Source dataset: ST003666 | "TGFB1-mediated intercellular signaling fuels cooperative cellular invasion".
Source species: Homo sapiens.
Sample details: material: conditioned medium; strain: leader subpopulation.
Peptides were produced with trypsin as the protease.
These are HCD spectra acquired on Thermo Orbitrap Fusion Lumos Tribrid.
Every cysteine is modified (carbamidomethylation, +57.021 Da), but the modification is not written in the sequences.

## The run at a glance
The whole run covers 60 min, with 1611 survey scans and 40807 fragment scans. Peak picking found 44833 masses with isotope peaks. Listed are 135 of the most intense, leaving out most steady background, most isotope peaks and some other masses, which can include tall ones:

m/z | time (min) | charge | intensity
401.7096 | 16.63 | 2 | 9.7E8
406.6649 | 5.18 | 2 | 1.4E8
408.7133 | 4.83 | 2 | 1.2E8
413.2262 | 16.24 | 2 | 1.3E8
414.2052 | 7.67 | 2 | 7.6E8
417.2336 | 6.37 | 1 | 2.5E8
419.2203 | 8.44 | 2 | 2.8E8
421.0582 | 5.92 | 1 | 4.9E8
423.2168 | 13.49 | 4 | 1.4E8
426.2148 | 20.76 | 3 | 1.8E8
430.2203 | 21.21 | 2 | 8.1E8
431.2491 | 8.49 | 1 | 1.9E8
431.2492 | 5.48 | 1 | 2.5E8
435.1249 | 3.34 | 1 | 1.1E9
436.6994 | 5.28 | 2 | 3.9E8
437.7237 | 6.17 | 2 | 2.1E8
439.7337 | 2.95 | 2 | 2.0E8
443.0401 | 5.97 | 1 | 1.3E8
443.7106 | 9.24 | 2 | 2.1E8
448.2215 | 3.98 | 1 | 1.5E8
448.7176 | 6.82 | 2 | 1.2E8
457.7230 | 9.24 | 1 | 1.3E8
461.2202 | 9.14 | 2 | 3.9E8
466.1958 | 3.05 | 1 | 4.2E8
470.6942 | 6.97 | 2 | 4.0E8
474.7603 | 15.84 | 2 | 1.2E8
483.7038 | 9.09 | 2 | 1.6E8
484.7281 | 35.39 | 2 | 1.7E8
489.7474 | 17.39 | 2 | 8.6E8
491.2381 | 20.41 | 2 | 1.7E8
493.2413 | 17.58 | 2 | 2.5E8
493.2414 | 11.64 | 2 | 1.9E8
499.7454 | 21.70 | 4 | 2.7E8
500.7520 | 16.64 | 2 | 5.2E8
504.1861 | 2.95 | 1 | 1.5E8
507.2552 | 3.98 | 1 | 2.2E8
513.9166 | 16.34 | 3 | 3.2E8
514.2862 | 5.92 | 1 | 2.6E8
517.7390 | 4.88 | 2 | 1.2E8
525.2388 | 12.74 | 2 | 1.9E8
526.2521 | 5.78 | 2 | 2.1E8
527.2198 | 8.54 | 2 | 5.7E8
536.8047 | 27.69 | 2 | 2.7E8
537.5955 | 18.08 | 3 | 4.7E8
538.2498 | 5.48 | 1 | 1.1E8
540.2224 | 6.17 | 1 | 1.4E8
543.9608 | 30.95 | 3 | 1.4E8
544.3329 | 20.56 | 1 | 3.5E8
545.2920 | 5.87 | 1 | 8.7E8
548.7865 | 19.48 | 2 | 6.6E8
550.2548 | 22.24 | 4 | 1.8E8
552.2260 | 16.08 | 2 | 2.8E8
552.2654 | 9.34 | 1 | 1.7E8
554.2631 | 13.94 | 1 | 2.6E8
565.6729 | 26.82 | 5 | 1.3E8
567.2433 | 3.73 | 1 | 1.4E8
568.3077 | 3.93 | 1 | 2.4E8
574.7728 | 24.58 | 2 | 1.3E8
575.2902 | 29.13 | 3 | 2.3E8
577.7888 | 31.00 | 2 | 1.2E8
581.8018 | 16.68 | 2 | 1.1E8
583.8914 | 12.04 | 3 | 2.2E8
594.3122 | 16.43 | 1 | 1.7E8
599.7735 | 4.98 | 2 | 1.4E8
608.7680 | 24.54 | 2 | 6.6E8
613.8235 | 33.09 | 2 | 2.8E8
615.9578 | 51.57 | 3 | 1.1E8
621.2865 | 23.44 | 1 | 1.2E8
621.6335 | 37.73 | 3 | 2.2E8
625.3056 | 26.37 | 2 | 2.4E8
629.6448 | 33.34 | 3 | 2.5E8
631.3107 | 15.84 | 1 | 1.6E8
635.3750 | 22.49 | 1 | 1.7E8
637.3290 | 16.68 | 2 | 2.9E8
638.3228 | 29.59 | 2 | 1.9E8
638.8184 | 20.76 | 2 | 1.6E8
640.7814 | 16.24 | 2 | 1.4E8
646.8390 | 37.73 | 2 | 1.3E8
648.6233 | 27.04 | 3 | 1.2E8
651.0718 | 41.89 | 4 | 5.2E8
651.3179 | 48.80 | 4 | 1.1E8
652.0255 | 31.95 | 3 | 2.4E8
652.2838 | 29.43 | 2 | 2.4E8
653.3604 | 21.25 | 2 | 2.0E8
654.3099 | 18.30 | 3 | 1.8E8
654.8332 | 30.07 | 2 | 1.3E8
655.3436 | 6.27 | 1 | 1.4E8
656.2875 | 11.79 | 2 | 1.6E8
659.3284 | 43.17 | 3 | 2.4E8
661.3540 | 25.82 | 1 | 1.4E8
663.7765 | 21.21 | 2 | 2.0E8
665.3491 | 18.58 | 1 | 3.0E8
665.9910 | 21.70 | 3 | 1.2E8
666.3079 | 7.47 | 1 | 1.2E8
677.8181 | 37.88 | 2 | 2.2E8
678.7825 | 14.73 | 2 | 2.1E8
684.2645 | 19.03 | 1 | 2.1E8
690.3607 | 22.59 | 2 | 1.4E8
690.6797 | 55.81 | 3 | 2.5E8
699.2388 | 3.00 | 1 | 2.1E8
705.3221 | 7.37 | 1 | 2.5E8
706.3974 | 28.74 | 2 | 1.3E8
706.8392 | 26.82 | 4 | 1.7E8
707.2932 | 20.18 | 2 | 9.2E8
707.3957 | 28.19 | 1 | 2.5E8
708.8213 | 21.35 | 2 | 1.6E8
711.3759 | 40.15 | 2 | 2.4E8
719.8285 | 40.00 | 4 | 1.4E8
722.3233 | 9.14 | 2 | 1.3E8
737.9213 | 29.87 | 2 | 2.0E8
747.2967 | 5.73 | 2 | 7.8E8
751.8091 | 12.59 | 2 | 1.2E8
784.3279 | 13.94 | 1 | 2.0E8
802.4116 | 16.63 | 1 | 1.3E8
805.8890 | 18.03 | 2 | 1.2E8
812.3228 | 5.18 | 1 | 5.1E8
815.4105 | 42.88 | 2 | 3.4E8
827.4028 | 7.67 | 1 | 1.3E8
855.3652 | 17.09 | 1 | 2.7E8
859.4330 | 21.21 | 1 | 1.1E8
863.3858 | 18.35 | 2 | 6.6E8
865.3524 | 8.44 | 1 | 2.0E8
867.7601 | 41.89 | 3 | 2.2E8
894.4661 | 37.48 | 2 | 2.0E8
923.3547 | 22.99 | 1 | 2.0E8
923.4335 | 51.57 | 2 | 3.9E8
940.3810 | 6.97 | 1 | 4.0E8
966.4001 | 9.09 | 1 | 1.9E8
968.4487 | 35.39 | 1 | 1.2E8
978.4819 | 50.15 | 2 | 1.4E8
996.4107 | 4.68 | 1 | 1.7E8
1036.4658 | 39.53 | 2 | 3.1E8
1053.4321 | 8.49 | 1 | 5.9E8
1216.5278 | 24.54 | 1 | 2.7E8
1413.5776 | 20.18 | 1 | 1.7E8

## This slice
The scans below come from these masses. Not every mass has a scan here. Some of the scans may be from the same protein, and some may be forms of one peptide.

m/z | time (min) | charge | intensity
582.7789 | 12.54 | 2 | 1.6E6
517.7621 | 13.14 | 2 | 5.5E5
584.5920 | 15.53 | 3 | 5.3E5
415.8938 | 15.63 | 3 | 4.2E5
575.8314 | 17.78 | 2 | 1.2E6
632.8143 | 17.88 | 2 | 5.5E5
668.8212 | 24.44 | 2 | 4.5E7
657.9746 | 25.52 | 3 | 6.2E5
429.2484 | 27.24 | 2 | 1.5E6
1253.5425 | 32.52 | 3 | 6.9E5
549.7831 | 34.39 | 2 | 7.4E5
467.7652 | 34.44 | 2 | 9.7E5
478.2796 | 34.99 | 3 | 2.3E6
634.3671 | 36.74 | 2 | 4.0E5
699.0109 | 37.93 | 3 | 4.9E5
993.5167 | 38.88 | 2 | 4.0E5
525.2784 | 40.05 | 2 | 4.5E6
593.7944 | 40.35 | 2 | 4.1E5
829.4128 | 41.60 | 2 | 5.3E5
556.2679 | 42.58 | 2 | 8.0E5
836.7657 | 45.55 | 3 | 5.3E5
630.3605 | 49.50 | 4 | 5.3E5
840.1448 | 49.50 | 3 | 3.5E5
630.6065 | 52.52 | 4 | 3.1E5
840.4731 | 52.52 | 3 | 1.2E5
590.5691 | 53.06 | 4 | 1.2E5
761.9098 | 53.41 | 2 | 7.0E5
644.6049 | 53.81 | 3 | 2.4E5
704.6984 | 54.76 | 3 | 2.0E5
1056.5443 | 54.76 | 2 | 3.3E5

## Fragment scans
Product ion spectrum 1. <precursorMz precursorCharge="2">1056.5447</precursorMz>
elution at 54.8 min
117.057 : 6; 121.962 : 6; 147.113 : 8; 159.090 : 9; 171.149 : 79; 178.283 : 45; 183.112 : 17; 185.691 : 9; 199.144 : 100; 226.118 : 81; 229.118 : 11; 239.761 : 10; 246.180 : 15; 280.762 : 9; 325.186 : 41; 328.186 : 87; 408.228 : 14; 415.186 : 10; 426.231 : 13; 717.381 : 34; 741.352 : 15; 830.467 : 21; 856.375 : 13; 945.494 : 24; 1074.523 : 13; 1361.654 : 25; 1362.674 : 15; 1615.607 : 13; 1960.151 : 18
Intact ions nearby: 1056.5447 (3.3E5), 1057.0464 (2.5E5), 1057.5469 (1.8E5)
Assigned peaks: y1 +K 147.113, y2 +V 246.180, y7 717.381, y8 +I 830.467, y9 +D 945.494, y10 +E 1074.523, y12 +TW 1361.654, b2 +VV 199.144, b3 +E 328.186, a2 171.149, internal PQ 226.118, internal VE 229.118, internal VPQ 325.186, internal PQVT 426.231, internal PQVTWE 741.352, immonium W 159.090
Top hit: VVEVPQVTWEDIGGLEDVK
How sure: confident
From: Transitional endoplasmic reticulum ATPase (VCP, P55072)

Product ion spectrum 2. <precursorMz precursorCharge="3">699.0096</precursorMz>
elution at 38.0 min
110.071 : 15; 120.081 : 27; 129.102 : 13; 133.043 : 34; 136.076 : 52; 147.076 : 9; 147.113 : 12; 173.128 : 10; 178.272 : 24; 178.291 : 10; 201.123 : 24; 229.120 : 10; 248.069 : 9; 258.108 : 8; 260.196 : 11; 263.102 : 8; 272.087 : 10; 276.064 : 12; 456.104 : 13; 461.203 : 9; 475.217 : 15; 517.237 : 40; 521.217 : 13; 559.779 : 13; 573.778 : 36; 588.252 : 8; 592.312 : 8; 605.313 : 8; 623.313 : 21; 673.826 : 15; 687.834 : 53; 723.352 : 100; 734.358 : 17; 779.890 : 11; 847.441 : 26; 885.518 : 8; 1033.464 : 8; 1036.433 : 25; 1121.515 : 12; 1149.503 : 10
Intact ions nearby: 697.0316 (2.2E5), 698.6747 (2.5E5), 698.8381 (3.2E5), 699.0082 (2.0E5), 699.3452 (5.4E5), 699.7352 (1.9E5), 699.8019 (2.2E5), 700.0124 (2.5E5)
Assigned peaks: y1 +K 147.113, y2 +L 260.196, y5 +DTE 605.313, y6 +E 734.358, y7 +I 847.441, b2 +VE 229.120, b9 1036.433, b10 +L 1149.503, y1-H2O 129.102, a2 201.123, a10 1121.515
Top hit: VENQENVSNLVIEDTELK + a sodium ion in place of a proton (+21.982 Da) (site open)
How sure: possible
From: Adenylyl cyclase-associated protein 1 (CAP1, Q01518), if the peptide is right

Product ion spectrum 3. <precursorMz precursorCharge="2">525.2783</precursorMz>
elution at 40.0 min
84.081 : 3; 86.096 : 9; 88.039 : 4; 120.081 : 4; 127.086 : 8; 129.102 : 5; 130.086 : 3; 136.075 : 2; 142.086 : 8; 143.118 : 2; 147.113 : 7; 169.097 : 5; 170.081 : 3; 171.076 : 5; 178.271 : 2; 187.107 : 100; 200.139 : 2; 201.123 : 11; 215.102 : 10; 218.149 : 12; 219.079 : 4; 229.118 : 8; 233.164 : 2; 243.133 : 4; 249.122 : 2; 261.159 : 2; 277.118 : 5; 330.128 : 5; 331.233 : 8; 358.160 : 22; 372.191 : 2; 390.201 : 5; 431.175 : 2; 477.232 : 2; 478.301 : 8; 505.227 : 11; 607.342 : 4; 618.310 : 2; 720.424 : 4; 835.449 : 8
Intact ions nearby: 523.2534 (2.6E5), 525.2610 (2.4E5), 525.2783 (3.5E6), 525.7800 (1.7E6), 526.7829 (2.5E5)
Assigned peaks: y1 +K 147.113, y2 +A 218.149, y3 +L 331.233, y4 +F 478.301, y5 +E 607.342, y6 +L 720.424, y7 +D 835.449, b2 +DV 215.102, b3 +D 330.128, y1-H2O 129.102, y1-NH3 130.086, y2-H2O 200.139, y2-NH3 201.123, a1 88.039, a2 187.107, internal DL 229.118, internal FL-CO 233.164, internal LE 243.133, internal EF-CO 249.122, internal FL 261.159, internal EF 277.118, internal DLE 358.160, internal LEF-H2O 372.191, internal LEF 390.201, internal DLEF 505.227, immonium K-NH3 84.081, immonium L/I 86.096, immonium F 120.081
Top hit: DVDLEFLAK
How sure: confident
From: Transitional endoplasmic reticulum ATPase (VCP, P55072)

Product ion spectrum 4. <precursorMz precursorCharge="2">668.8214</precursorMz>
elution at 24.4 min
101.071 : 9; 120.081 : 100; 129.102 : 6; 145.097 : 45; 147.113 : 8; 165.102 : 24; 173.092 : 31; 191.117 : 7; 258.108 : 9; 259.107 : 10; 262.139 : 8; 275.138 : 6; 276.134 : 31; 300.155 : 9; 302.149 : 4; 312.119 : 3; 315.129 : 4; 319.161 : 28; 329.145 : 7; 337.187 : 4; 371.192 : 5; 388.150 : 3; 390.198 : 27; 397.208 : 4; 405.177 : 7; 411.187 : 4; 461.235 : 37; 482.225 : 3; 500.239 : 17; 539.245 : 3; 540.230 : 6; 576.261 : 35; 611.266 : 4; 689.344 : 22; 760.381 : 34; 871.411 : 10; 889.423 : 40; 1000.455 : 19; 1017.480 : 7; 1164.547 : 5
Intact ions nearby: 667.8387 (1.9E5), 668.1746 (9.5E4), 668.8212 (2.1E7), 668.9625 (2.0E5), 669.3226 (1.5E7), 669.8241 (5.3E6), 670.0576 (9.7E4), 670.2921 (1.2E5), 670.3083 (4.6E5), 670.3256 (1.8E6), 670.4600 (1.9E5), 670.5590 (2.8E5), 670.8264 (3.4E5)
Assigned peaks: y1 +K 147.113, y2 +D 262.139, y3 +G 319.161, y4 +A 390.198, y5 +A 461.235, y6 +D 576.261, y7 +L 689.344, y8 +A 760.381, y9 +E 889.423, y10 +Q 1017.480, y11 +F 1164.547, b2 +TA 173.092, y1-H2O 129.102, y9-H2O 871.411, y10-H2O^2+ 500.239, b3-H2O 302.149, a2 145.097, internal QE 258.108, internal FQ 276.134, internal ALD 300.155, internal DAAG 315.129, internal QEA 329.145, internal ALDA 371.192, internal FQE 405.177, immonium Q 101.071, immonium F 120.081
Top hit: TAFQEALDAAGDK
How sure: confident
From: Thioredoxin (TXN, P10599)

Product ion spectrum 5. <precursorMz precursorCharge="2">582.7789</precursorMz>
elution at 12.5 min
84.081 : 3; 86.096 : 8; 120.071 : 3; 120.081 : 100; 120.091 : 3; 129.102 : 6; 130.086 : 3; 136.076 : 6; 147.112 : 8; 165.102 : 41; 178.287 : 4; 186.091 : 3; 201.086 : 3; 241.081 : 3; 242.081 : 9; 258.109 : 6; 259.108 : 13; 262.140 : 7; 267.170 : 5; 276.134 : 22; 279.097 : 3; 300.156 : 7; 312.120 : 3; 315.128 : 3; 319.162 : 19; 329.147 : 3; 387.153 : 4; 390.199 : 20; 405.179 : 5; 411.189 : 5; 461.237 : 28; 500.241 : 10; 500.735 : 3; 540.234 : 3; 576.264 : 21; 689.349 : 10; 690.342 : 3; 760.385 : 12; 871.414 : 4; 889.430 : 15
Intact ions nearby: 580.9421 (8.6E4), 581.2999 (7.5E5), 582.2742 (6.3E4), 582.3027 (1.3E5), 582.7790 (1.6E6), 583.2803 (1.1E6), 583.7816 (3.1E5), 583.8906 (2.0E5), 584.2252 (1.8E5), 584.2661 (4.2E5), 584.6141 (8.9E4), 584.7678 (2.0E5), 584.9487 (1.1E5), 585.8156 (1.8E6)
Relative to scan 4, this peptide measures about 172.09 Da lighter. Recurring here: scan 4's y2, y3, y4, y5, y6, y7, y8 and y9.
Assigned peaks: y1 +K 147.112, y2 +D 262.140, y3 +G 319.162, y4 +A 390.199, y5 +A 461.237, y6 +D 576.264, y7 +L 689.349, y8 +A 760.385, y9 +E 889.430, b2 +FQ 276.134, b3 +E 405.179, y1-H2O 129.102, y1-NH3 130.086, y9-H2O 871.414, y10-H2O^2+ 500.241, y10-NH3^2+ 500.735, b2-NH3 259.108, internal EA 201.086, internal QE 258.109, internal ALD 300.156, internal DAAG 315.128, internal QEA 329.147, immonium K-NH3 84.081, immonium L/I 86.096, immonium F 120.081
Top hit: FQEALDAAGDK
How sure: confident
From: Thioredoxin (TXN, P10599)

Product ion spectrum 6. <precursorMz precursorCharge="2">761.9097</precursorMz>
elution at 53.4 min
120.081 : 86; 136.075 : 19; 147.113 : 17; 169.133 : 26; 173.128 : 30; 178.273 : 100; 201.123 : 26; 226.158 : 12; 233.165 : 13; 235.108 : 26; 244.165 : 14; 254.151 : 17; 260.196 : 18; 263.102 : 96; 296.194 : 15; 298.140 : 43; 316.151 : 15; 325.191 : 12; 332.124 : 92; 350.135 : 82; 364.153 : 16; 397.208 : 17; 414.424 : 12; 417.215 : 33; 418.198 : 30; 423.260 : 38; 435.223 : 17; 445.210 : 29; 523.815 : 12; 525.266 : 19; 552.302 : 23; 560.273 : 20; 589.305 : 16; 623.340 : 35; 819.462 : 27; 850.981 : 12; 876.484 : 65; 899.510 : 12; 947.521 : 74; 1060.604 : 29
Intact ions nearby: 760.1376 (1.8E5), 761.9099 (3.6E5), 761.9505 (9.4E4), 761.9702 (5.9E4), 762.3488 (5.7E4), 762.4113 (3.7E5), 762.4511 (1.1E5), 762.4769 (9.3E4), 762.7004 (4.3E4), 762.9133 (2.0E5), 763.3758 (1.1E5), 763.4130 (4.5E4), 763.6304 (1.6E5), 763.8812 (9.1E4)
Assigned peaks: y1 +K 147.113, y2 +L 260.196, y3 +Y 423.260, y4 +E 552.302, y5 +A 623.340, y7 +PV 819.462, y8 +G 876.484, y9 +A 947.521, y10 +L 1060.604, b2 +FD 263.102, b3 +S 350.135, b3-H2O 332.124, b4-H2O 445.210, a2 235.108, internal SL-CO 173.128, internal SL 201.123, internal GPV 254.151, internal DSL-H2O 298.140, internal DSL 316.151, internal AEY 364.153, internal PVAE 397.208, internal PVAEY 560.273, immonium F 120.081, immonium Y 136.075
Top hit: FDSLLAGPVAEYLK
How sure: confident
From: Adenylyl cyclase-associated protein 1 (CAP1, Q01518)

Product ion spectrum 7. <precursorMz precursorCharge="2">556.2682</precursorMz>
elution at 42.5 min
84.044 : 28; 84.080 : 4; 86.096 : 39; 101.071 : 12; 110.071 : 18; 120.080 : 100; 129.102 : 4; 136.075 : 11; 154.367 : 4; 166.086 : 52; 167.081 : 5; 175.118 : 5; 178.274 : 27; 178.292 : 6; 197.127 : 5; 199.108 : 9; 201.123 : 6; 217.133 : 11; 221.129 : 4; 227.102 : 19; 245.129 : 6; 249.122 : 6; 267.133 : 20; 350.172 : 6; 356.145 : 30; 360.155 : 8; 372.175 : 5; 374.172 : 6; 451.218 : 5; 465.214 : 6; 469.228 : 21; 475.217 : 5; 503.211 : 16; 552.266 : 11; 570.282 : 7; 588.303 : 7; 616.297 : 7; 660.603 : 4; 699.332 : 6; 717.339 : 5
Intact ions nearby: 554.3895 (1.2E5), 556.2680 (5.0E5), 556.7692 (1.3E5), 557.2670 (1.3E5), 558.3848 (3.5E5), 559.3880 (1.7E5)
Assigned peaks: y1 +F 166.086, y2 +T 267.133, b2 +FP 245.129, b3 +E 374.172, b4 +E 503.211, b5 +L 616.297, b6 +T 717.339, y2-H2O 249.122, b6-H2O 699.332, a2 217.133, a4 475.217, a5 588.303, internal PE-CO 199.108, internal PE 227.102, internal PEE 356.145, internal EEL 372.175, internal PEEL 469.228, immonium E-H2O 84.044, immonium L/I 86.096, immonium Q 101.071, immonium F 120.080
Top hit: FPEELTQTF
How sure: confident
From: Elongation factor 1-gamma (EEF1G, P26641)

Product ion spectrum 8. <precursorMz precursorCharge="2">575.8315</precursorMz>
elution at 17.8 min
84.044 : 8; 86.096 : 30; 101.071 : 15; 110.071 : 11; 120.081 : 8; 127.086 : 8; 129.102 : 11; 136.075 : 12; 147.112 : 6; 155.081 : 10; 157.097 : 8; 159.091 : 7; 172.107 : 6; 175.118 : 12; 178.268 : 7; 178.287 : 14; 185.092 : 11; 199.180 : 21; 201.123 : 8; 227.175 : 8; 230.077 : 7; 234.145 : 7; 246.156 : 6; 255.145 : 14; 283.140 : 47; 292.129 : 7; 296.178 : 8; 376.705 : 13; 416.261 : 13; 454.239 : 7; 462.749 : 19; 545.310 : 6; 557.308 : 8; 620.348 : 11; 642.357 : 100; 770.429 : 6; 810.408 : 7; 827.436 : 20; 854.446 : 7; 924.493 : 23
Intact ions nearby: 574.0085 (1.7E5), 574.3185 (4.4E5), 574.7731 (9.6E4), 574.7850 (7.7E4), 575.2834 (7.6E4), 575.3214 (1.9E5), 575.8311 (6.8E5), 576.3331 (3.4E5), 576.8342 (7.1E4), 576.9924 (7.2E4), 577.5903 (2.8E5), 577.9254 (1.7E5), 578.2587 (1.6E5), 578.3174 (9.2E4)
Assigned peaks: y1 +R 175.118, y2 +A 246.156, y4 +AV 416.261, y5 +E 545.310, y6 +P 642.357, y8 +GQ 827.436, y9 +P 924.493, y9^2+ 462.749, b2 +LL 227.175, y7-H2O^2+ 376.705, y8-NH3 810.408, y9-NH3^2+ 454.239, a2 199.180, internal PG-CO 127.086, internal PG 155.081, internal PGQ 283.140, immonium E-H2O 84.044, immonium L/I 86.096, immonium Q 101.071
Top hit: LLPGQPEAVAR
How sure: confident
From: Glutathione synthetase (GSS, P48637)

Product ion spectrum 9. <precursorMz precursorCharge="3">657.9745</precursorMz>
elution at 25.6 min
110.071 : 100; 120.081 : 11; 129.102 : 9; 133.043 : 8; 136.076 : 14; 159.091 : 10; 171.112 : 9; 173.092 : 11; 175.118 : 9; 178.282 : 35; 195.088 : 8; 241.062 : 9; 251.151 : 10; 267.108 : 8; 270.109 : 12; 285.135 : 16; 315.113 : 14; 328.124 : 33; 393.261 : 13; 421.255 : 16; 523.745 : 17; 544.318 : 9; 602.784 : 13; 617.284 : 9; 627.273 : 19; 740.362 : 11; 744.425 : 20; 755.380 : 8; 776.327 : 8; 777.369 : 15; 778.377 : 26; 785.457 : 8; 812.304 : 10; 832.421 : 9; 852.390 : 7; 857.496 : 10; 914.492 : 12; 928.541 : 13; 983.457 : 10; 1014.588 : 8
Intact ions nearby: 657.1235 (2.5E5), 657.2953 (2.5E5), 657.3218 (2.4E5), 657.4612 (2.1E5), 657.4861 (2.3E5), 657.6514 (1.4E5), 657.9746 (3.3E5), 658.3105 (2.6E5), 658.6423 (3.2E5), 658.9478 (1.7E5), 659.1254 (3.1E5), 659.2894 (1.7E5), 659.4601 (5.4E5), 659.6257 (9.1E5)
Assigned peaks: y3 +HGD 328.124, y6 +IGE 627.273, y7 +I 740.362, y9 +GW 983.457, b2 +LG 171.112, b10^2+ 523.745, immonium H 110.071, immonium C(cam) 133.043, immonium W 159.091
Top hit: LGVHPTSCHGWIIGEHGD
How sure: probable
From: L-lactate dehydrogenase C chain (LDHC, P07864)

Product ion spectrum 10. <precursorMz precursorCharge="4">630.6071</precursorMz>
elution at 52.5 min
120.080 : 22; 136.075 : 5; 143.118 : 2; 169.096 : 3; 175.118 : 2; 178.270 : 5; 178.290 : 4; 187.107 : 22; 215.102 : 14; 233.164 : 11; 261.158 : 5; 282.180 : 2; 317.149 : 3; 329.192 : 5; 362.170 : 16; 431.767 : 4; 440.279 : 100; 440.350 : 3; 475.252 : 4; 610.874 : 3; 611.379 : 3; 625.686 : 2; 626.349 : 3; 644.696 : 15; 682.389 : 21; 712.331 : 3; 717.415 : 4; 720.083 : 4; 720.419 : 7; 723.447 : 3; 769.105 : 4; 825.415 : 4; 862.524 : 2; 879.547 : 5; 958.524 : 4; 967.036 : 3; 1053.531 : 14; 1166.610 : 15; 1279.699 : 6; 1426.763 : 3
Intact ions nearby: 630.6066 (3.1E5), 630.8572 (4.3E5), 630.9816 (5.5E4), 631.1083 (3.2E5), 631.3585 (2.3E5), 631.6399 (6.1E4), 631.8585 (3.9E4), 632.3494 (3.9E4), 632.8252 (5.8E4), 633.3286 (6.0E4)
Assigned peaks: y1 +R 175.118, y3 +PG 329.192, y8 879.547, y8^2+ 440.279, y11^2+ +IID 610.874, y17^3+ 625.686, y18^3+ +G 644.696, y19^3+ +I 682.389, y20^3+ +I 720.083, y21^3+ +F 769.105, b2 +N[Deamidated]V 215.102, b3 +F 362.170, b4 +I 475.252, y8-NH3 862.524, y8-NH3^2+ 431.767, a2 187.107, precursor-NH3^4+ 626.349, internal PA 169.096, internal FI-CO 233.164, internal FI 261.158, internal PAI 282.180, immonium F 120.080, y11^2+ iso1 611.379, y20^3+ iso1 720.419
Top hit: N[Deamidated]VFIIGATNRPDIIDPAILRPGR
How sure: probable
From: Transitional endoplasmic reticulum ATPase (VCP, P55072)

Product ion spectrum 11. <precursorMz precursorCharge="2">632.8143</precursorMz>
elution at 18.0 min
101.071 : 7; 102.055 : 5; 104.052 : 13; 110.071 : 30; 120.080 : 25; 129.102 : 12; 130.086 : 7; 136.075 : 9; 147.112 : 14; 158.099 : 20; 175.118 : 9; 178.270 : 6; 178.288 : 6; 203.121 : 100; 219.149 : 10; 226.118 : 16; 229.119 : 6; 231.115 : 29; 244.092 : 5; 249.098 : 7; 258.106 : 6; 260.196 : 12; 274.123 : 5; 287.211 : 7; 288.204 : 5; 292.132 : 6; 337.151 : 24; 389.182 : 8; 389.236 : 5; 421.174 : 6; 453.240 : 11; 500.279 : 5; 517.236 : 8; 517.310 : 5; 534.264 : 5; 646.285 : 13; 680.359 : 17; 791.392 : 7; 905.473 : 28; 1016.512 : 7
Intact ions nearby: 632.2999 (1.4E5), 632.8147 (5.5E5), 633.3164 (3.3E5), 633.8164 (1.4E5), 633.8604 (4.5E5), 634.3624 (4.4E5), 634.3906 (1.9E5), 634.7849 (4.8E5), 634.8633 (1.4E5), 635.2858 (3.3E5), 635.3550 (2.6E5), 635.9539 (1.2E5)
Assigned peaks: y1 +K 147.112, y2 +L 260.196, y3 +E 389.236, y5 +YQ 680.359, y7 +PQ 905.473, y7^2+ 453.240, b2 +MV 231.115, y1-H2O 129.102, y1-NH3 130.086, y6-NH3 791.392, a2 203.121, internal PQ 226.118, internal VE 229.119, internal QE 258.106, internal PQY 389.182, internal YQE 421.174, internal PQYQ 517.236, internal PQYQE 646.285, immonium Q 101.071, immonium E 102.055, immonium M 104.052, immonium Y 136.075
Top hit: MVEPQYQELK
How sure: confident
From: Pirin (PIR, O00625)

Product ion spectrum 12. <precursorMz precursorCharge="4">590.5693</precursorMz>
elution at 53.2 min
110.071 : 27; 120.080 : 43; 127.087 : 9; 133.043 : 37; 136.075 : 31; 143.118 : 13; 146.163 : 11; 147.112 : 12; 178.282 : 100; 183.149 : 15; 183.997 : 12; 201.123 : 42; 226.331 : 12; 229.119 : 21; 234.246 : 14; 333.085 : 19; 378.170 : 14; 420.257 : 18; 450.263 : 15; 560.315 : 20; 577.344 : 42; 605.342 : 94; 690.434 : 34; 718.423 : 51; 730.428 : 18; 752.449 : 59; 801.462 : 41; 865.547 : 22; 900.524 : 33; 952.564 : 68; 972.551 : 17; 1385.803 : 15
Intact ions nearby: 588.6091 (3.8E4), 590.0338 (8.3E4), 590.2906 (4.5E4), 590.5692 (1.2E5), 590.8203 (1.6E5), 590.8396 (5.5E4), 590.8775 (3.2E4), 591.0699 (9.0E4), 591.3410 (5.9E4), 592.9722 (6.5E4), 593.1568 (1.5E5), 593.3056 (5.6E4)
Assigned peaks: y1 +K 147.112, y4 +LYH 560.315, y6 +AV 730.428, y7 +A 801.462, y8 +V 900.524, b5 605.342, b6 +L 718.423, a5 577.344, internal CGD 333.085, immonium H 110.071, immonium F 120.080, immonium C(cam) 133.043, immonium Y 136.075
Top hit: RSITFLCGDAGPLAVAAVLYHK
How sure: probable
From: Glutathione S-transferase LANCL1 (LANCL1, O43813)

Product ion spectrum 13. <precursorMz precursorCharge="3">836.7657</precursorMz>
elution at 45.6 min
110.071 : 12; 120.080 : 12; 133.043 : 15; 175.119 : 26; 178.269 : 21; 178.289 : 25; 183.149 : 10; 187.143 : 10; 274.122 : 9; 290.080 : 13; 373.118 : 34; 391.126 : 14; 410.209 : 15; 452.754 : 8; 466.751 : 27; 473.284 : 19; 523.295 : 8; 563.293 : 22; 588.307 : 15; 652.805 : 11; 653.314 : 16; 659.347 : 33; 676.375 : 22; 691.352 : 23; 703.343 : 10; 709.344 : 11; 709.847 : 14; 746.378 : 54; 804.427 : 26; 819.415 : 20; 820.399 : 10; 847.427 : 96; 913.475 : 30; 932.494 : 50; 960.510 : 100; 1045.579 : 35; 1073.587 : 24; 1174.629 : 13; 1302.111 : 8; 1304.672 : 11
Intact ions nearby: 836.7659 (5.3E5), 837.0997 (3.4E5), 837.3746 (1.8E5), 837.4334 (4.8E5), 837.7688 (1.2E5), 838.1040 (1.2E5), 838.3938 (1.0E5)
Assigned peaks: y1 +R 175.119, y4 +NLA 473.284, y6 +GE 659.347, y7 +S 746.378, y8 +T 847.427, y9 +L 960.510, y10 +I 1073.587, b5 563.293, b6 +I 676.375, b8 +QQ 932.494, b8^2+ 466.751, b9 +I 1045.579, b9^2+ 523.295, b12-H2O^2+ 709.344, a2 183.149, internal IC 274.122, internal CE 290.080, internal CET-H2O 373.118, internal CET 391.126, internal PQSHIQ 691.352, immonium H 110.071, immonium C(cam) 133.043, b12-H2O^2+ iso1 709.847
Top hit: IPQSHIQQICETILTSGENLAR
How sure: confident
From: Glutathione S-transferase LANCL1 (LANCL1, O43813)

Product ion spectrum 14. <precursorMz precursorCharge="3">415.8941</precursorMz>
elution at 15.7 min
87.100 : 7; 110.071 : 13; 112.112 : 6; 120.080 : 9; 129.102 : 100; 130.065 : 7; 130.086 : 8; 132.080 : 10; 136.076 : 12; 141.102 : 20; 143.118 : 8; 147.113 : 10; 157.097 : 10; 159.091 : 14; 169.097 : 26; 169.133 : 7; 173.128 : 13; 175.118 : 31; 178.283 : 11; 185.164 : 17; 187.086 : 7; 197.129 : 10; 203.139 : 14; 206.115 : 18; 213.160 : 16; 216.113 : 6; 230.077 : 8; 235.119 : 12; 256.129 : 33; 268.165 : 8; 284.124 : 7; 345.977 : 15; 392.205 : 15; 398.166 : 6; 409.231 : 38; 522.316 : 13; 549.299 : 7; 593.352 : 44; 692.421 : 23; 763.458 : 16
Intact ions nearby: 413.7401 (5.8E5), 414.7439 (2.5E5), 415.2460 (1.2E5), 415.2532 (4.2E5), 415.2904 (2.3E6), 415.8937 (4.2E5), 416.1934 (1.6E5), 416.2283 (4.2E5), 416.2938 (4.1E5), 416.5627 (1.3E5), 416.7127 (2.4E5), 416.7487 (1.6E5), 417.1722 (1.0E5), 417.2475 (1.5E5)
Assigned peaks: y1 +R 175.118, y3 +PH 409.231, y4 +L 522.316, y5 +A 593.352, y6 +V 692.421, y7 +A 763.458, b2 +GV 157.097, y3-NH3 392.205, a2 129.102, internal PA-CO 141.102, internal PA 169.097, internal GGD 230.077, internal PH 235.119, internal PAV 268.165, internal DPA 284.124, immonium H 110.071
Top hit: GVGGDPAVALPHR
How sure: confident
From: Protein ERGIC-53 (LMAN1, P49257)

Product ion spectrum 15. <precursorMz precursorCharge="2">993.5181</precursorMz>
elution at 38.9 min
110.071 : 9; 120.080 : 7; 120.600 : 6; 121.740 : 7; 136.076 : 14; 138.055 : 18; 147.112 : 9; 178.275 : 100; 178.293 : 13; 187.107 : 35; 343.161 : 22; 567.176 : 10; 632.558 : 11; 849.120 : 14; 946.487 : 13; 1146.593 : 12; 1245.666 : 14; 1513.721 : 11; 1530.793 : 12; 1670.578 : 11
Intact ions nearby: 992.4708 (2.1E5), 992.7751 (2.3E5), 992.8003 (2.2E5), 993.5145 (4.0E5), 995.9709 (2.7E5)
Assigned peaks: y1 +K 147.112, y8 946.487, y10 +TV 1146.593, y11 +V 1245.666, y14 +GDI 1530.793, b3 +DVQ 343.161, a2 187.107
Top hit: DVQIGDIVTVGECRPLSK
How sure: probable
From: Small ribosomal subunit protein uS17 (RPS11, P62280)

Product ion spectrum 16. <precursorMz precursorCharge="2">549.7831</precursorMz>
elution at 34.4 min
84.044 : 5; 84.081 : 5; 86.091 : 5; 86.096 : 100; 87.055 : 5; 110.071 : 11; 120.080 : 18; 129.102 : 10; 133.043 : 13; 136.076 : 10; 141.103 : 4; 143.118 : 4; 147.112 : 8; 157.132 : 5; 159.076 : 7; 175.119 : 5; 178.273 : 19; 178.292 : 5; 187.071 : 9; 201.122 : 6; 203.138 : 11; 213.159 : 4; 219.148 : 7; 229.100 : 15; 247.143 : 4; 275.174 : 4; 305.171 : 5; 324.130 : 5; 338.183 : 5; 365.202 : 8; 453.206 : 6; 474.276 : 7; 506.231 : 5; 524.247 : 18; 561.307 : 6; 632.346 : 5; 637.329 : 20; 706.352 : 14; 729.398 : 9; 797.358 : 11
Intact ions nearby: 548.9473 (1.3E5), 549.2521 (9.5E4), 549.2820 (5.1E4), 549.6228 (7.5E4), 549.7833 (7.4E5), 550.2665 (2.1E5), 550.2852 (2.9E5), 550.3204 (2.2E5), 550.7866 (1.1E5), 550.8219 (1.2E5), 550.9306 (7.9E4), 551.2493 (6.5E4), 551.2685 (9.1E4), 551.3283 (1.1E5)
Assigned peaks: y2 +LA 203.138, b2 +SL 201.122, b3 +H 338.183, b4 +D 453.206, b5 +A 524.247, b6 +L 637.329, b7 +C 797.358, b5-H2O 506.231, internal DA-CO 159.076, internal DA 187.071, internal VL 213.159, internal HDA 324.130, immonium L/I 86.096, immonium H 110.071, immonium C(cam) 133.043
Top hit: SLHDALCVLA
How sure: confident
From: T-complex protein 1 subunit beta (CCT2, P78371)

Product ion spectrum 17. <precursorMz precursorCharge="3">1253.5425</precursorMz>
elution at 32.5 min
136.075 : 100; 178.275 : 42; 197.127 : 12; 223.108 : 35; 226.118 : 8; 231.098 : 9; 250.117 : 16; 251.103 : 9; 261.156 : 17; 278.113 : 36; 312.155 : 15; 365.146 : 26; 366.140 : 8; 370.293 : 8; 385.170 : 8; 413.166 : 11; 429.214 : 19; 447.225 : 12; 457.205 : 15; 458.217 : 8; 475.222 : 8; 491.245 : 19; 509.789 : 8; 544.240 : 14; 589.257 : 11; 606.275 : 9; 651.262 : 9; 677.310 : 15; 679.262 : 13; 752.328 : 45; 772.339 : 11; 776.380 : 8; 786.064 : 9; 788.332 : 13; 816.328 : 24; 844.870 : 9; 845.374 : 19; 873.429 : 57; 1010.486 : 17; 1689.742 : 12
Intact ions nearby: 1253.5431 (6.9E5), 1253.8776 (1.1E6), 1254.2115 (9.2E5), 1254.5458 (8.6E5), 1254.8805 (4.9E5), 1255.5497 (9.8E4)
Assigned peaks: y2 +NK 261.156, y4 +TE 491.245, y5 +D 606.275, y6 +A 677.310, y7 +V 776.380, y8 +P 873.429, y9 +H 1010.486, y15^2+ 844.870, b3 +[Gln->pyro-Glu]-QIS 312.155, b4 +Y 475.222, b5 +N 589.257, b6 +Y 752.328, b4-H2O 457.205, a2 197.127, a4 447.225, internal SY-CO 223.108, internal TE 231.098, internal YN-CO 250.117, internal SY 251.103, internal YN 278.113, internal SYN 365.146, internal TPEG 385.170, internal PEGE 413.166, immonium Y 136.075
Top hit: [Gln->pyro-Glu]-QISYNYSDLDQSNVTEETPEGEEHHPVADTENK
How sure: probable
From: SERPINE1 mRNA-binding protein 1 (SERBP1, Q8NC51)

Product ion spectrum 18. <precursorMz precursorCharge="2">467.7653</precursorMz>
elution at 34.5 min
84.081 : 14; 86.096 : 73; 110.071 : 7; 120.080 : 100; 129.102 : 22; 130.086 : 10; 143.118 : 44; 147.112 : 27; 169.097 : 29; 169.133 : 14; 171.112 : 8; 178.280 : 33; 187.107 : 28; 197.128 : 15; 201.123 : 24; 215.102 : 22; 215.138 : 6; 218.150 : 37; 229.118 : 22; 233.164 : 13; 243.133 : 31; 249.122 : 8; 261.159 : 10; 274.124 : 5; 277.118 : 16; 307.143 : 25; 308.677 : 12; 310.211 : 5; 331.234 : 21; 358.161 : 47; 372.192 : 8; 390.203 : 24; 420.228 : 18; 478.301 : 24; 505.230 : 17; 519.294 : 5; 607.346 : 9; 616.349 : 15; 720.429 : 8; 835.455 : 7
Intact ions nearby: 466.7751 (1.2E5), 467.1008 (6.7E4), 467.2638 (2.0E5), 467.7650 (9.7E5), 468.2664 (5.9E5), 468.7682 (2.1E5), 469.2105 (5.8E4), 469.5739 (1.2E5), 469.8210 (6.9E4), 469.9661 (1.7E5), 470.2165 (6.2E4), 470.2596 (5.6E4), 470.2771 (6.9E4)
Against scan 3, the neutral mass is about 115.03 Da lighter. The peaks in common include that scan's y1, y2, y3, y4, y5, y6 and y7. Shifted by that mass: scan 3's b3 to 215.102 (b2 here).
Assigned peaks: y1 +K 147.112, y2 +A 218.150, y3 +L 331.234, y4 +F 478.301, y5 +E 607.346, y6 +L 720.429, y7 +D 835.455, b2 +VD 215.102, y1-H2O 129.102, y1-NH3 130.086, y2-NH3 201.123, a2 187.107, internal LE-CO 215.138, internal DL 229.118, internal FL-CO 233.164, internal LE 243.133, internal EF-CO 249.122, internal FL 261.159, internal EF 277.118, internal DLE 358.161, internal LEF-H2O 372.192, internal LEF 390.203, internal DLEF 505.230, immonium K-NH3 84.081, immonium L/I 86.096, immonium F 120.080
Top hit: VDLEFLAK
How sure: confident
From: Transitional endoplasmic reticulum ATPase (VCP, P55072)

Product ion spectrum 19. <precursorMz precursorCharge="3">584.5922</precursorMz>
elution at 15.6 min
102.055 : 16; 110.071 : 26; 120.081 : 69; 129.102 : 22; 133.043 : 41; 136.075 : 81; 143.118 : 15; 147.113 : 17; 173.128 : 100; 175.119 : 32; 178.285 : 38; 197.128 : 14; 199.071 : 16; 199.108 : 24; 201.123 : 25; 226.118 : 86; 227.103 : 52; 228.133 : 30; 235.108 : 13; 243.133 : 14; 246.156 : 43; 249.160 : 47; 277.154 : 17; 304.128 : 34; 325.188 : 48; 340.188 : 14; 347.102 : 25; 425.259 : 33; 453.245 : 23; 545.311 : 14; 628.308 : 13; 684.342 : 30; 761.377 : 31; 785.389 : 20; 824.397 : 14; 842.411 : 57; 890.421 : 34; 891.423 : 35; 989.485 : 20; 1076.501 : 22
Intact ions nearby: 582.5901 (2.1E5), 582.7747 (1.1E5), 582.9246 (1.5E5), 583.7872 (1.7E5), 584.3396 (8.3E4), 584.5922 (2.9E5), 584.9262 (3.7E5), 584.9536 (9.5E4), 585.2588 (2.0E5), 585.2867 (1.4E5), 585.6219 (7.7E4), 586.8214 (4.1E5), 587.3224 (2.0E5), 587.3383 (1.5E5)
Assigned peaks: y1 +R 175.119, y3 +HI 425.259, y6 +GSD 684.342, y7 +T 785.389, y8 +G 842.411, y9 +F 989.485, y10 +S 1076.501, b2 +SL 201.123, y8-H2O 824.397, a2 173.128, internal CGE 347.102, immonium E 102.055, immonium H 110.071, immonium F 120.081, immonium C(cam) 133.043
Top hit: SLCGEESFGTGSDHIR
How sure: confident
From: Phosphoglucomutase-1 (PGM1, P36871)

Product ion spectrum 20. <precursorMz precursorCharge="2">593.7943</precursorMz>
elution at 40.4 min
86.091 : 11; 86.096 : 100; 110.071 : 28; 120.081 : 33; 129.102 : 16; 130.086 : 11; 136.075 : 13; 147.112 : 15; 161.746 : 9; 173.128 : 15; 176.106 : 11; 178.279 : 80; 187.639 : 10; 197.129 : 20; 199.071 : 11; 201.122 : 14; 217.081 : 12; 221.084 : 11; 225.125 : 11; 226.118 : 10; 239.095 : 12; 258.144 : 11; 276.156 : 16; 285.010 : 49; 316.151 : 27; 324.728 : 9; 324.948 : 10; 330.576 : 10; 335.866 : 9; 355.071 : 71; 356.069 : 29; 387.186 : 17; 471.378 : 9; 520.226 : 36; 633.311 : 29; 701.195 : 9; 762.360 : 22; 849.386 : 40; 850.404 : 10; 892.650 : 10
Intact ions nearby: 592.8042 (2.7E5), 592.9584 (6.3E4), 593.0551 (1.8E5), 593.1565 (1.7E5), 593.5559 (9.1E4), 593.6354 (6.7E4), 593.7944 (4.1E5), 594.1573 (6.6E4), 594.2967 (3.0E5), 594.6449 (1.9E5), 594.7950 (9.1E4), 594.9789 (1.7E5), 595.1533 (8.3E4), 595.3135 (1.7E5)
Assigned peaks: y1 +K 147.112, y2 +E 276.156, y4 +DE 520.226, y5 +L 633.311, y6 +E 762.360, y7 +S 849.386, b2 +[Gln->pyro-Glu]-QL 225.125, y1-H2O 129.102, y1-NH3 130.086, y2-H2O 258.144, y3-H2O 387.186, a2 197.129, immonium L/I 86.096
Top hit: [Gln->pyro-Glu]-QLLSELDEEK
How sure: confident
From: SH3 domain-containing kinase-binding protein 1 (SH3KBP1, Q96B97)

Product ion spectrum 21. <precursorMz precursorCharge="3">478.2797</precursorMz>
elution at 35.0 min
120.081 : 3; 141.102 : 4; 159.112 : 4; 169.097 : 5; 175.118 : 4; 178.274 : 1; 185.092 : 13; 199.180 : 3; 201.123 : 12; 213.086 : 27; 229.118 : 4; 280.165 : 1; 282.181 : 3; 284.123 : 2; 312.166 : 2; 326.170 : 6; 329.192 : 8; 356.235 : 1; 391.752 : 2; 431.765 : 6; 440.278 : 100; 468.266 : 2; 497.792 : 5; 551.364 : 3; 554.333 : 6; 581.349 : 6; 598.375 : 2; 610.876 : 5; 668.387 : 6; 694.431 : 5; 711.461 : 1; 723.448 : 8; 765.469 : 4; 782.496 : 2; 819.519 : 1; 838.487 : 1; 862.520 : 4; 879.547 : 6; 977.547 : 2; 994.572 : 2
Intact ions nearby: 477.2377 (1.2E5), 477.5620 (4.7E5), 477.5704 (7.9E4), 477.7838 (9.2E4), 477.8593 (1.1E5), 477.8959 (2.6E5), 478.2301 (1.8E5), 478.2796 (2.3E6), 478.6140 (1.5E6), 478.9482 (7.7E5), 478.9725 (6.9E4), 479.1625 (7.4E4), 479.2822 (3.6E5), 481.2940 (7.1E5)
Against scan 10, this peptide measures about 1086.58 Da lighter. The peaks in common include scan 10's y1, y3, y8, y8^2+ and y11^2+.
Assigned peaks: y1 +R 175.118, y3 +PG 329.192, y5 +LR 598.375, y6 +I 711.461, y6^2+ 356.235, y7 +A 782.496, y7^2+ 391.752, y8 +P 879.547, y8^2+ 440.278, y9 +D 994.572, y9^2+ 497.792, y10^2+ +I 554.333, y11^2+ +I 610.876, y12^2+ +D 668.387, b2 +PD 213.086, b3 +I 326.170, y3-NH3 312.166, y4-NH3 468.266, y5-NH3 581.349, y6-NH3 694.431, y7-NH3 765.469, y8-NH3 862.520, y8-NH3^2+ 431.765, y9-NH3 977.547, a2 185.092, internal PA-CO 141.102, internal PA 169.097, internal DI-CO 201.123, internal DI 229.118, internal PAI 282.181, internal DPA 284.123, internal PAILR 551.364
Top hit: PDIIDPAILRPGR
How sure: likely
Other possibilities: PDLLDPALLRPGR (unlikely)
From: Transitional endoplasmic reticulum ATPase (VCP, P55072) (or a close relative)

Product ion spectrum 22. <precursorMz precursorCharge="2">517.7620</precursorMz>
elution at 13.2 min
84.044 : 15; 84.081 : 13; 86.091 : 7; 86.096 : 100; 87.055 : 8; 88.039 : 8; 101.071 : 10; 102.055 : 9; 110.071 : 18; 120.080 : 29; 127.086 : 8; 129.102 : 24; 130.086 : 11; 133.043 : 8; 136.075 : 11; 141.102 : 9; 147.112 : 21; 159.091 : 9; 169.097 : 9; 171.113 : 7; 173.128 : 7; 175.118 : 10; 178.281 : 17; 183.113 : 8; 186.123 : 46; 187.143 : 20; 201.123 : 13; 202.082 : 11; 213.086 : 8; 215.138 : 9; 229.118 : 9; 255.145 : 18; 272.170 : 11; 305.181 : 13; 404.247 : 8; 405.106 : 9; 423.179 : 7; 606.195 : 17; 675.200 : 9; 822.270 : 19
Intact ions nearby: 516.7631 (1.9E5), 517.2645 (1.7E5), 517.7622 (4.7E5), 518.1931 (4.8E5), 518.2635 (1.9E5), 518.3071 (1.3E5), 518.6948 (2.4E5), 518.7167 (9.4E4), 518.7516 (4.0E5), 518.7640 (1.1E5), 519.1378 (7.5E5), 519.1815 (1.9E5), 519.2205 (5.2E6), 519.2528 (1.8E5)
Assigned peaks: y1 +K 147.112, y3 +SA 305.181, y4 +V 404.247, b2 +LD 229.118, y1-H2O 129.102, y1-NH3 130.086, a2 201.123, internal DCE 405.106, immonium E-H2O 84.044, immonium K-NH3 84.081, immonium L/I 86.096, immonium D 88.039, immonium E 102.055, immonium C(cam) 133.043
Top hit: LDCEIVSAK
How sure: likely
From: Adenylyl cyclase-associated protein 1 (CAP1, Q01518) (or a close relative), if the peptide is right

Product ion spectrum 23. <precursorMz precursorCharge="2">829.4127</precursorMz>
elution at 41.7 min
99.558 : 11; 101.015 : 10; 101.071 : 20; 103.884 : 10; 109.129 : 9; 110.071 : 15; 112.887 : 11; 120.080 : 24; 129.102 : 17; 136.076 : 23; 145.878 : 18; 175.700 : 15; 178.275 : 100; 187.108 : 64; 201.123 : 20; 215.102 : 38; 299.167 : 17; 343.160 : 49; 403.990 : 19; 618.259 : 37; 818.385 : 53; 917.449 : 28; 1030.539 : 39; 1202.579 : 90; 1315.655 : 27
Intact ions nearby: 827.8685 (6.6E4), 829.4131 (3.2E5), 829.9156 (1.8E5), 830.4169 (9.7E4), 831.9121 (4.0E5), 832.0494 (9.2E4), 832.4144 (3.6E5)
Compared with scan 15, this peptide measures about 328.21 Da lighter. Shared peaks include scan 15's b3. Shifted by that mass: that scan's y10 to 818.385 (y7 here), y11 to 917.449 (y8 here), y14 to 1202.579 (y11 here).
Assigned peaks: y5 618.259, y7 +TV 818.385, y8 +V 917.449, y9 +I 1030.539, y11 +GD 1202.579, y12 +I 1315.655, b2 +DV 215.102, b3 +Q 343.160, a2 187.108, internal VT 201.123, immonium Q 101.071
Top hit: DVQIGDIVTVGECRP
How sure: confident
From: Small ribosomal subunit protein uS17 (RPS11, P62280)

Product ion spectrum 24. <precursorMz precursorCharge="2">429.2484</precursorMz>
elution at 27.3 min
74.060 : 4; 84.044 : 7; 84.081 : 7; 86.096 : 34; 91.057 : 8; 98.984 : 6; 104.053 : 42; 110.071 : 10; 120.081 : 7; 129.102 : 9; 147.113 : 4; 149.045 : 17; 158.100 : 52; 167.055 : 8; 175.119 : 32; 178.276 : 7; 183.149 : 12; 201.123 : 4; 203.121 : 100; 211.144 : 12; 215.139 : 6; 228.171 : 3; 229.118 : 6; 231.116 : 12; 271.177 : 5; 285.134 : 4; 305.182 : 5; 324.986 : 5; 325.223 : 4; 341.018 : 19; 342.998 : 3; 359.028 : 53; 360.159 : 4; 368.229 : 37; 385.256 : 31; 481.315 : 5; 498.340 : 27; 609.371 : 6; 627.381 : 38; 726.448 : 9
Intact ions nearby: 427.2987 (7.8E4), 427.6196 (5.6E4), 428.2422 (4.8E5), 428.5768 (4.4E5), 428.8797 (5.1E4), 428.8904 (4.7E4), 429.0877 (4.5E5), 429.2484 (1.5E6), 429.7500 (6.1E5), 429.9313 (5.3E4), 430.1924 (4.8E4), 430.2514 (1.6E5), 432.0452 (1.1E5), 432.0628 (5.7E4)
Assigned peaks: y1 +R 175.119, y3 +PL 385.256, y4 +L 498.340, y5 +E 627.381, y6 +V 726.448, b2 +MV 231.116, b3 +E 360.159, y2-NH3 271.177, y3-NH3 368.229, y4-NH3 481.315, y5-H2O 609.371, a2 203.121, internal LP-CO 183.149, internal VE-CO 201.123, internal LP 211.144, internal VE 229.118, immonium E-H2O 84.044, immonium L/I 86.096, immonium M 104.053
Top hit: MVELPLR
How sure: confident
From: Transitional endoplasmic reticulum ATPase (VCP, P55072)

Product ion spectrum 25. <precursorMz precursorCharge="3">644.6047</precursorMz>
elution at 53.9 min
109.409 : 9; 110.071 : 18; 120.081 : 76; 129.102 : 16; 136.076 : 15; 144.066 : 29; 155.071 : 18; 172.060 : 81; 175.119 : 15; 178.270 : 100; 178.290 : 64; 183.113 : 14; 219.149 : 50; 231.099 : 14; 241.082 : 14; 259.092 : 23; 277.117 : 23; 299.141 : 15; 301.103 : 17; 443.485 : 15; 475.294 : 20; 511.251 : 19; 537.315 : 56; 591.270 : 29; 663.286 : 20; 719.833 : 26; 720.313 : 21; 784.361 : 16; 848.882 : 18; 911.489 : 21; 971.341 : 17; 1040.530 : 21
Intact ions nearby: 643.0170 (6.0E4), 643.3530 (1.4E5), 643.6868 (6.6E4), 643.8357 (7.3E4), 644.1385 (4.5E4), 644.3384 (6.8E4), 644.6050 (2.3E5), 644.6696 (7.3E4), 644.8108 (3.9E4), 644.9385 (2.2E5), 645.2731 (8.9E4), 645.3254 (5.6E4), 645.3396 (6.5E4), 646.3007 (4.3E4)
Assigned peaks: none
Top hit: no peptide assigned

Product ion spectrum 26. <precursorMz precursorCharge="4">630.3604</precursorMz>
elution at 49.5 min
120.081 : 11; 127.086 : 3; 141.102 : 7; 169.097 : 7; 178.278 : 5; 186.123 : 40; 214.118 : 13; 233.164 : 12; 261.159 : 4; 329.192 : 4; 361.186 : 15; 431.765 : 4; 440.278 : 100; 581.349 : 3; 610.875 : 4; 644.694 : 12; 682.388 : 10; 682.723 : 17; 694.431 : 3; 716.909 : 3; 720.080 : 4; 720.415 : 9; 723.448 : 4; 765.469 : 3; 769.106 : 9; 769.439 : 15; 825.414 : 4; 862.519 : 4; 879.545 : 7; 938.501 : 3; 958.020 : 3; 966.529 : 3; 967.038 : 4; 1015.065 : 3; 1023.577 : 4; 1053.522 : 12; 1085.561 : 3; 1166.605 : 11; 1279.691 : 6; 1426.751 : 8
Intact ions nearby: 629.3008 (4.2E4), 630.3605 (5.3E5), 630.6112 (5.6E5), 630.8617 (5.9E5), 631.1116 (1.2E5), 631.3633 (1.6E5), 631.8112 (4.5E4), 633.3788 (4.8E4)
Against scan 10, the neutral mass is about 0.99 Da lighter. The peaks in common include scan 10's y3, y8, y8^2+, y11^2+, y18^3+, y19^3+, y20^3+ and y21^3+. Shifted by that mass: scan 10's b2 to 214.118, b3 to 361.186.
Assigned peaks: y3 +PGR 329.192, y8 879.545, y8^2+ 440.278, y11^2+ +IID 610.875, y13^2+ +PD 716.909, y18^2+ 966.529, y18^3+ 644.694, y19^3+ +I 682.388, y20^3+ +I 720.080, y21^3+ +F 769.106, b2 +NV 214.118, b3 +F 361.186, y5-NH3 581.349, y6-NH3 694.431, y7-NH3 765.469, y8-NH3 862.519, y8-NH3^2+ 431.765, y18-NH3^2+ 958.020, a2 186.123, internal PA-CO 141.102, internal PA 169.097, internal FI-CO 233.164, internal FI 261.159, immonium F 120.081, y19^3+ iso1 682.723, y20^3+ iso1 720.415, y21^3+ iso1 769.439, y18^2+ iso1 967.038
Top hit: NVFIIGATNRPDIIDPAILRPGR
How sure: probable
From: Transitional endoplasmic reticulum ATPase (VCP, P55072)

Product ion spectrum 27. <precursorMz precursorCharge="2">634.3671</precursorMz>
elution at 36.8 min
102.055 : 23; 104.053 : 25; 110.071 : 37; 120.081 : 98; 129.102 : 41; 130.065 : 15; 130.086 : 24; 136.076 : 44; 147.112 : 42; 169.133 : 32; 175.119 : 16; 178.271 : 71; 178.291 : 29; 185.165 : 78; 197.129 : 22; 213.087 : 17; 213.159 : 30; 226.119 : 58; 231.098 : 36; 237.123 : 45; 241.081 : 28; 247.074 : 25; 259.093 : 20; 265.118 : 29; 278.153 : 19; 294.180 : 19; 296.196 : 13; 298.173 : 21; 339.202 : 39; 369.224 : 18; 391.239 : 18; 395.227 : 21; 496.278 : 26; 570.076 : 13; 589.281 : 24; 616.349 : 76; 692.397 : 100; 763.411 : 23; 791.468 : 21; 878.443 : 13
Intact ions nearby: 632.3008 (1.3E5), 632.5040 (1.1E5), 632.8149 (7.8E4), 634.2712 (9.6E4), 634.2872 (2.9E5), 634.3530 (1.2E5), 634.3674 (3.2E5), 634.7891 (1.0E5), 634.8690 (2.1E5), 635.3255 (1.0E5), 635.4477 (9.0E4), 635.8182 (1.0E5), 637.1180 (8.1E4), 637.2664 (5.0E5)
Assigned peaks: y1 +K 147.112, y2 +F 294.180, y3 +T 395.227, y4 +T 496.278, y5^2+ +V 298.173, y6 +P 692.397, y7 +V 791.468, b2 +LV 213.159, y1-H2O 129.102, y1-NH3 130.086, b3-H2O 296.196, a2 185.165, immonium F 120.081, immonium Y 136.076
Top hit: LVTYVPVTTFK
How sure: confident
From: Large ribosomal subunit protein eL31 (RPL31, P62899)

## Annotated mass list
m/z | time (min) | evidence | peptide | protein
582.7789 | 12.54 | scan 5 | FQEALDAAGDK | TXN
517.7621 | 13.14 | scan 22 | LDCEIVSAK (uncertain) | CAP1 (or a close relative), if the peptide is right
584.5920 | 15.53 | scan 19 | SLCGEESFGTGSDHIR | PGM1
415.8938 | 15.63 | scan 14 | GVGGDPAVALPHR | LMAN1
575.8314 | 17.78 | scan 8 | LLPGQPEAVAR | GSS
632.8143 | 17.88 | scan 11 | MVEPQYQELK | PIR
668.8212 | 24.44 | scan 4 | TAFQEALDAAGDK | TXN
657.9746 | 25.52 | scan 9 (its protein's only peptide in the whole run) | LGVHPTSCHGWIIGEHGD | LDHC (rests on one peptide)
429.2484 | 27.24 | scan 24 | MVELPLR | VCP
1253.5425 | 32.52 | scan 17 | [Gln->pyro-Glu]-QISYNYSDLDQSNVTEETPEGEEHHPVADTENK | SERBP1
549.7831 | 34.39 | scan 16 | SLHDALCVLA | CCT2
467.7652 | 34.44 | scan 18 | VDLEFLAK | VCP
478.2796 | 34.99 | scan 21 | PDIIDPAILRPGR (I or L uncertain) | VCP (or a close relative)
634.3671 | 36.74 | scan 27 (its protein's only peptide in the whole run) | LVTYVPVTTFK | RPL31 (rests on one peptide)
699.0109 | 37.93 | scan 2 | VENQENVSNLVIEDTELK with a sodium ion in place of a proton (+21.982 Da) (unlocalised) (only a guess) | CAP1, if the peptide is right
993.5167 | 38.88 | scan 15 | DVQIGDIVTVGECRPLSK | RPS11
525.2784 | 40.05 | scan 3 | DVDLEFLAK | VCP
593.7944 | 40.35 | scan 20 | [Gln->pyro-Glu]-QLLSELDEEK | SH3KBP1
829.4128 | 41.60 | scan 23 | DVQIGDIVTVGECRP | RPS11
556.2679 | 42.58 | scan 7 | FPEELTQTF | EEF1G
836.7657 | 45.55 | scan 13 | IPQSHIQQICETILTSGENLAR | LANCL1
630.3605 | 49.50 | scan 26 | NVFIIGATNRPDIIDPAILRPGR | VCP
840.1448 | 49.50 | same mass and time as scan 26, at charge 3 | NVFIIGATNRPDIIDPAILRPGR | VCP
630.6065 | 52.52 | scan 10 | N[Deamidated]VFIIGATNRPDIIDPAILRPGR | VCP
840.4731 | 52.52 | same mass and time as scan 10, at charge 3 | N[Deamidated]VFIIGATNRPDIIDPAILRPGR | VCP
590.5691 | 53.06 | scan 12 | RSITFLCGDAGPLAVAAVLYHK | LANCL1
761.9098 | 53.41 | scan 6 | FDSLLAGPVAEYLK | CAP1
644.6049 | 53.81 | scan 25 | unassigned | -
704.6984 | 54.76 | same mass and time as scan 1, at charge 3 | VVEVPQVTWEDIGGLEDVK | VCP
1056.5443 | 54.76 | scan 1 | VVEVPQVTWEDIGGLEDVK | VCP

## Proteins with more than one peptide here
- Scans 1, 3, 10, 18, 21, 24 and 26: 6 peptides of Transitional endoplasmic reticulum ATPase (VCP, P55072). These scans cover residues 219-225, 468-486, 616-638 and 669-677 of its 806 residues. 1 of the peptides could also come from a close relative.
- Scans 4 and 5: 2 peptides of Thioredoxin (TXN, P10599). These scans cover residues 9-21 of its 105 residues.
- Scans 12 and 13: 2 peptides of Glutathione S-transferase LANCL1 (LANCL1, O43813). These scans cover residues 102-123 and 174-195 of its 399 residues.
- Scans 15 and 23: 2 peptides of Small ribosomal subunit protein uS17 (RPS11, P62280). These scans cover residues 119-136 of its 158 residues.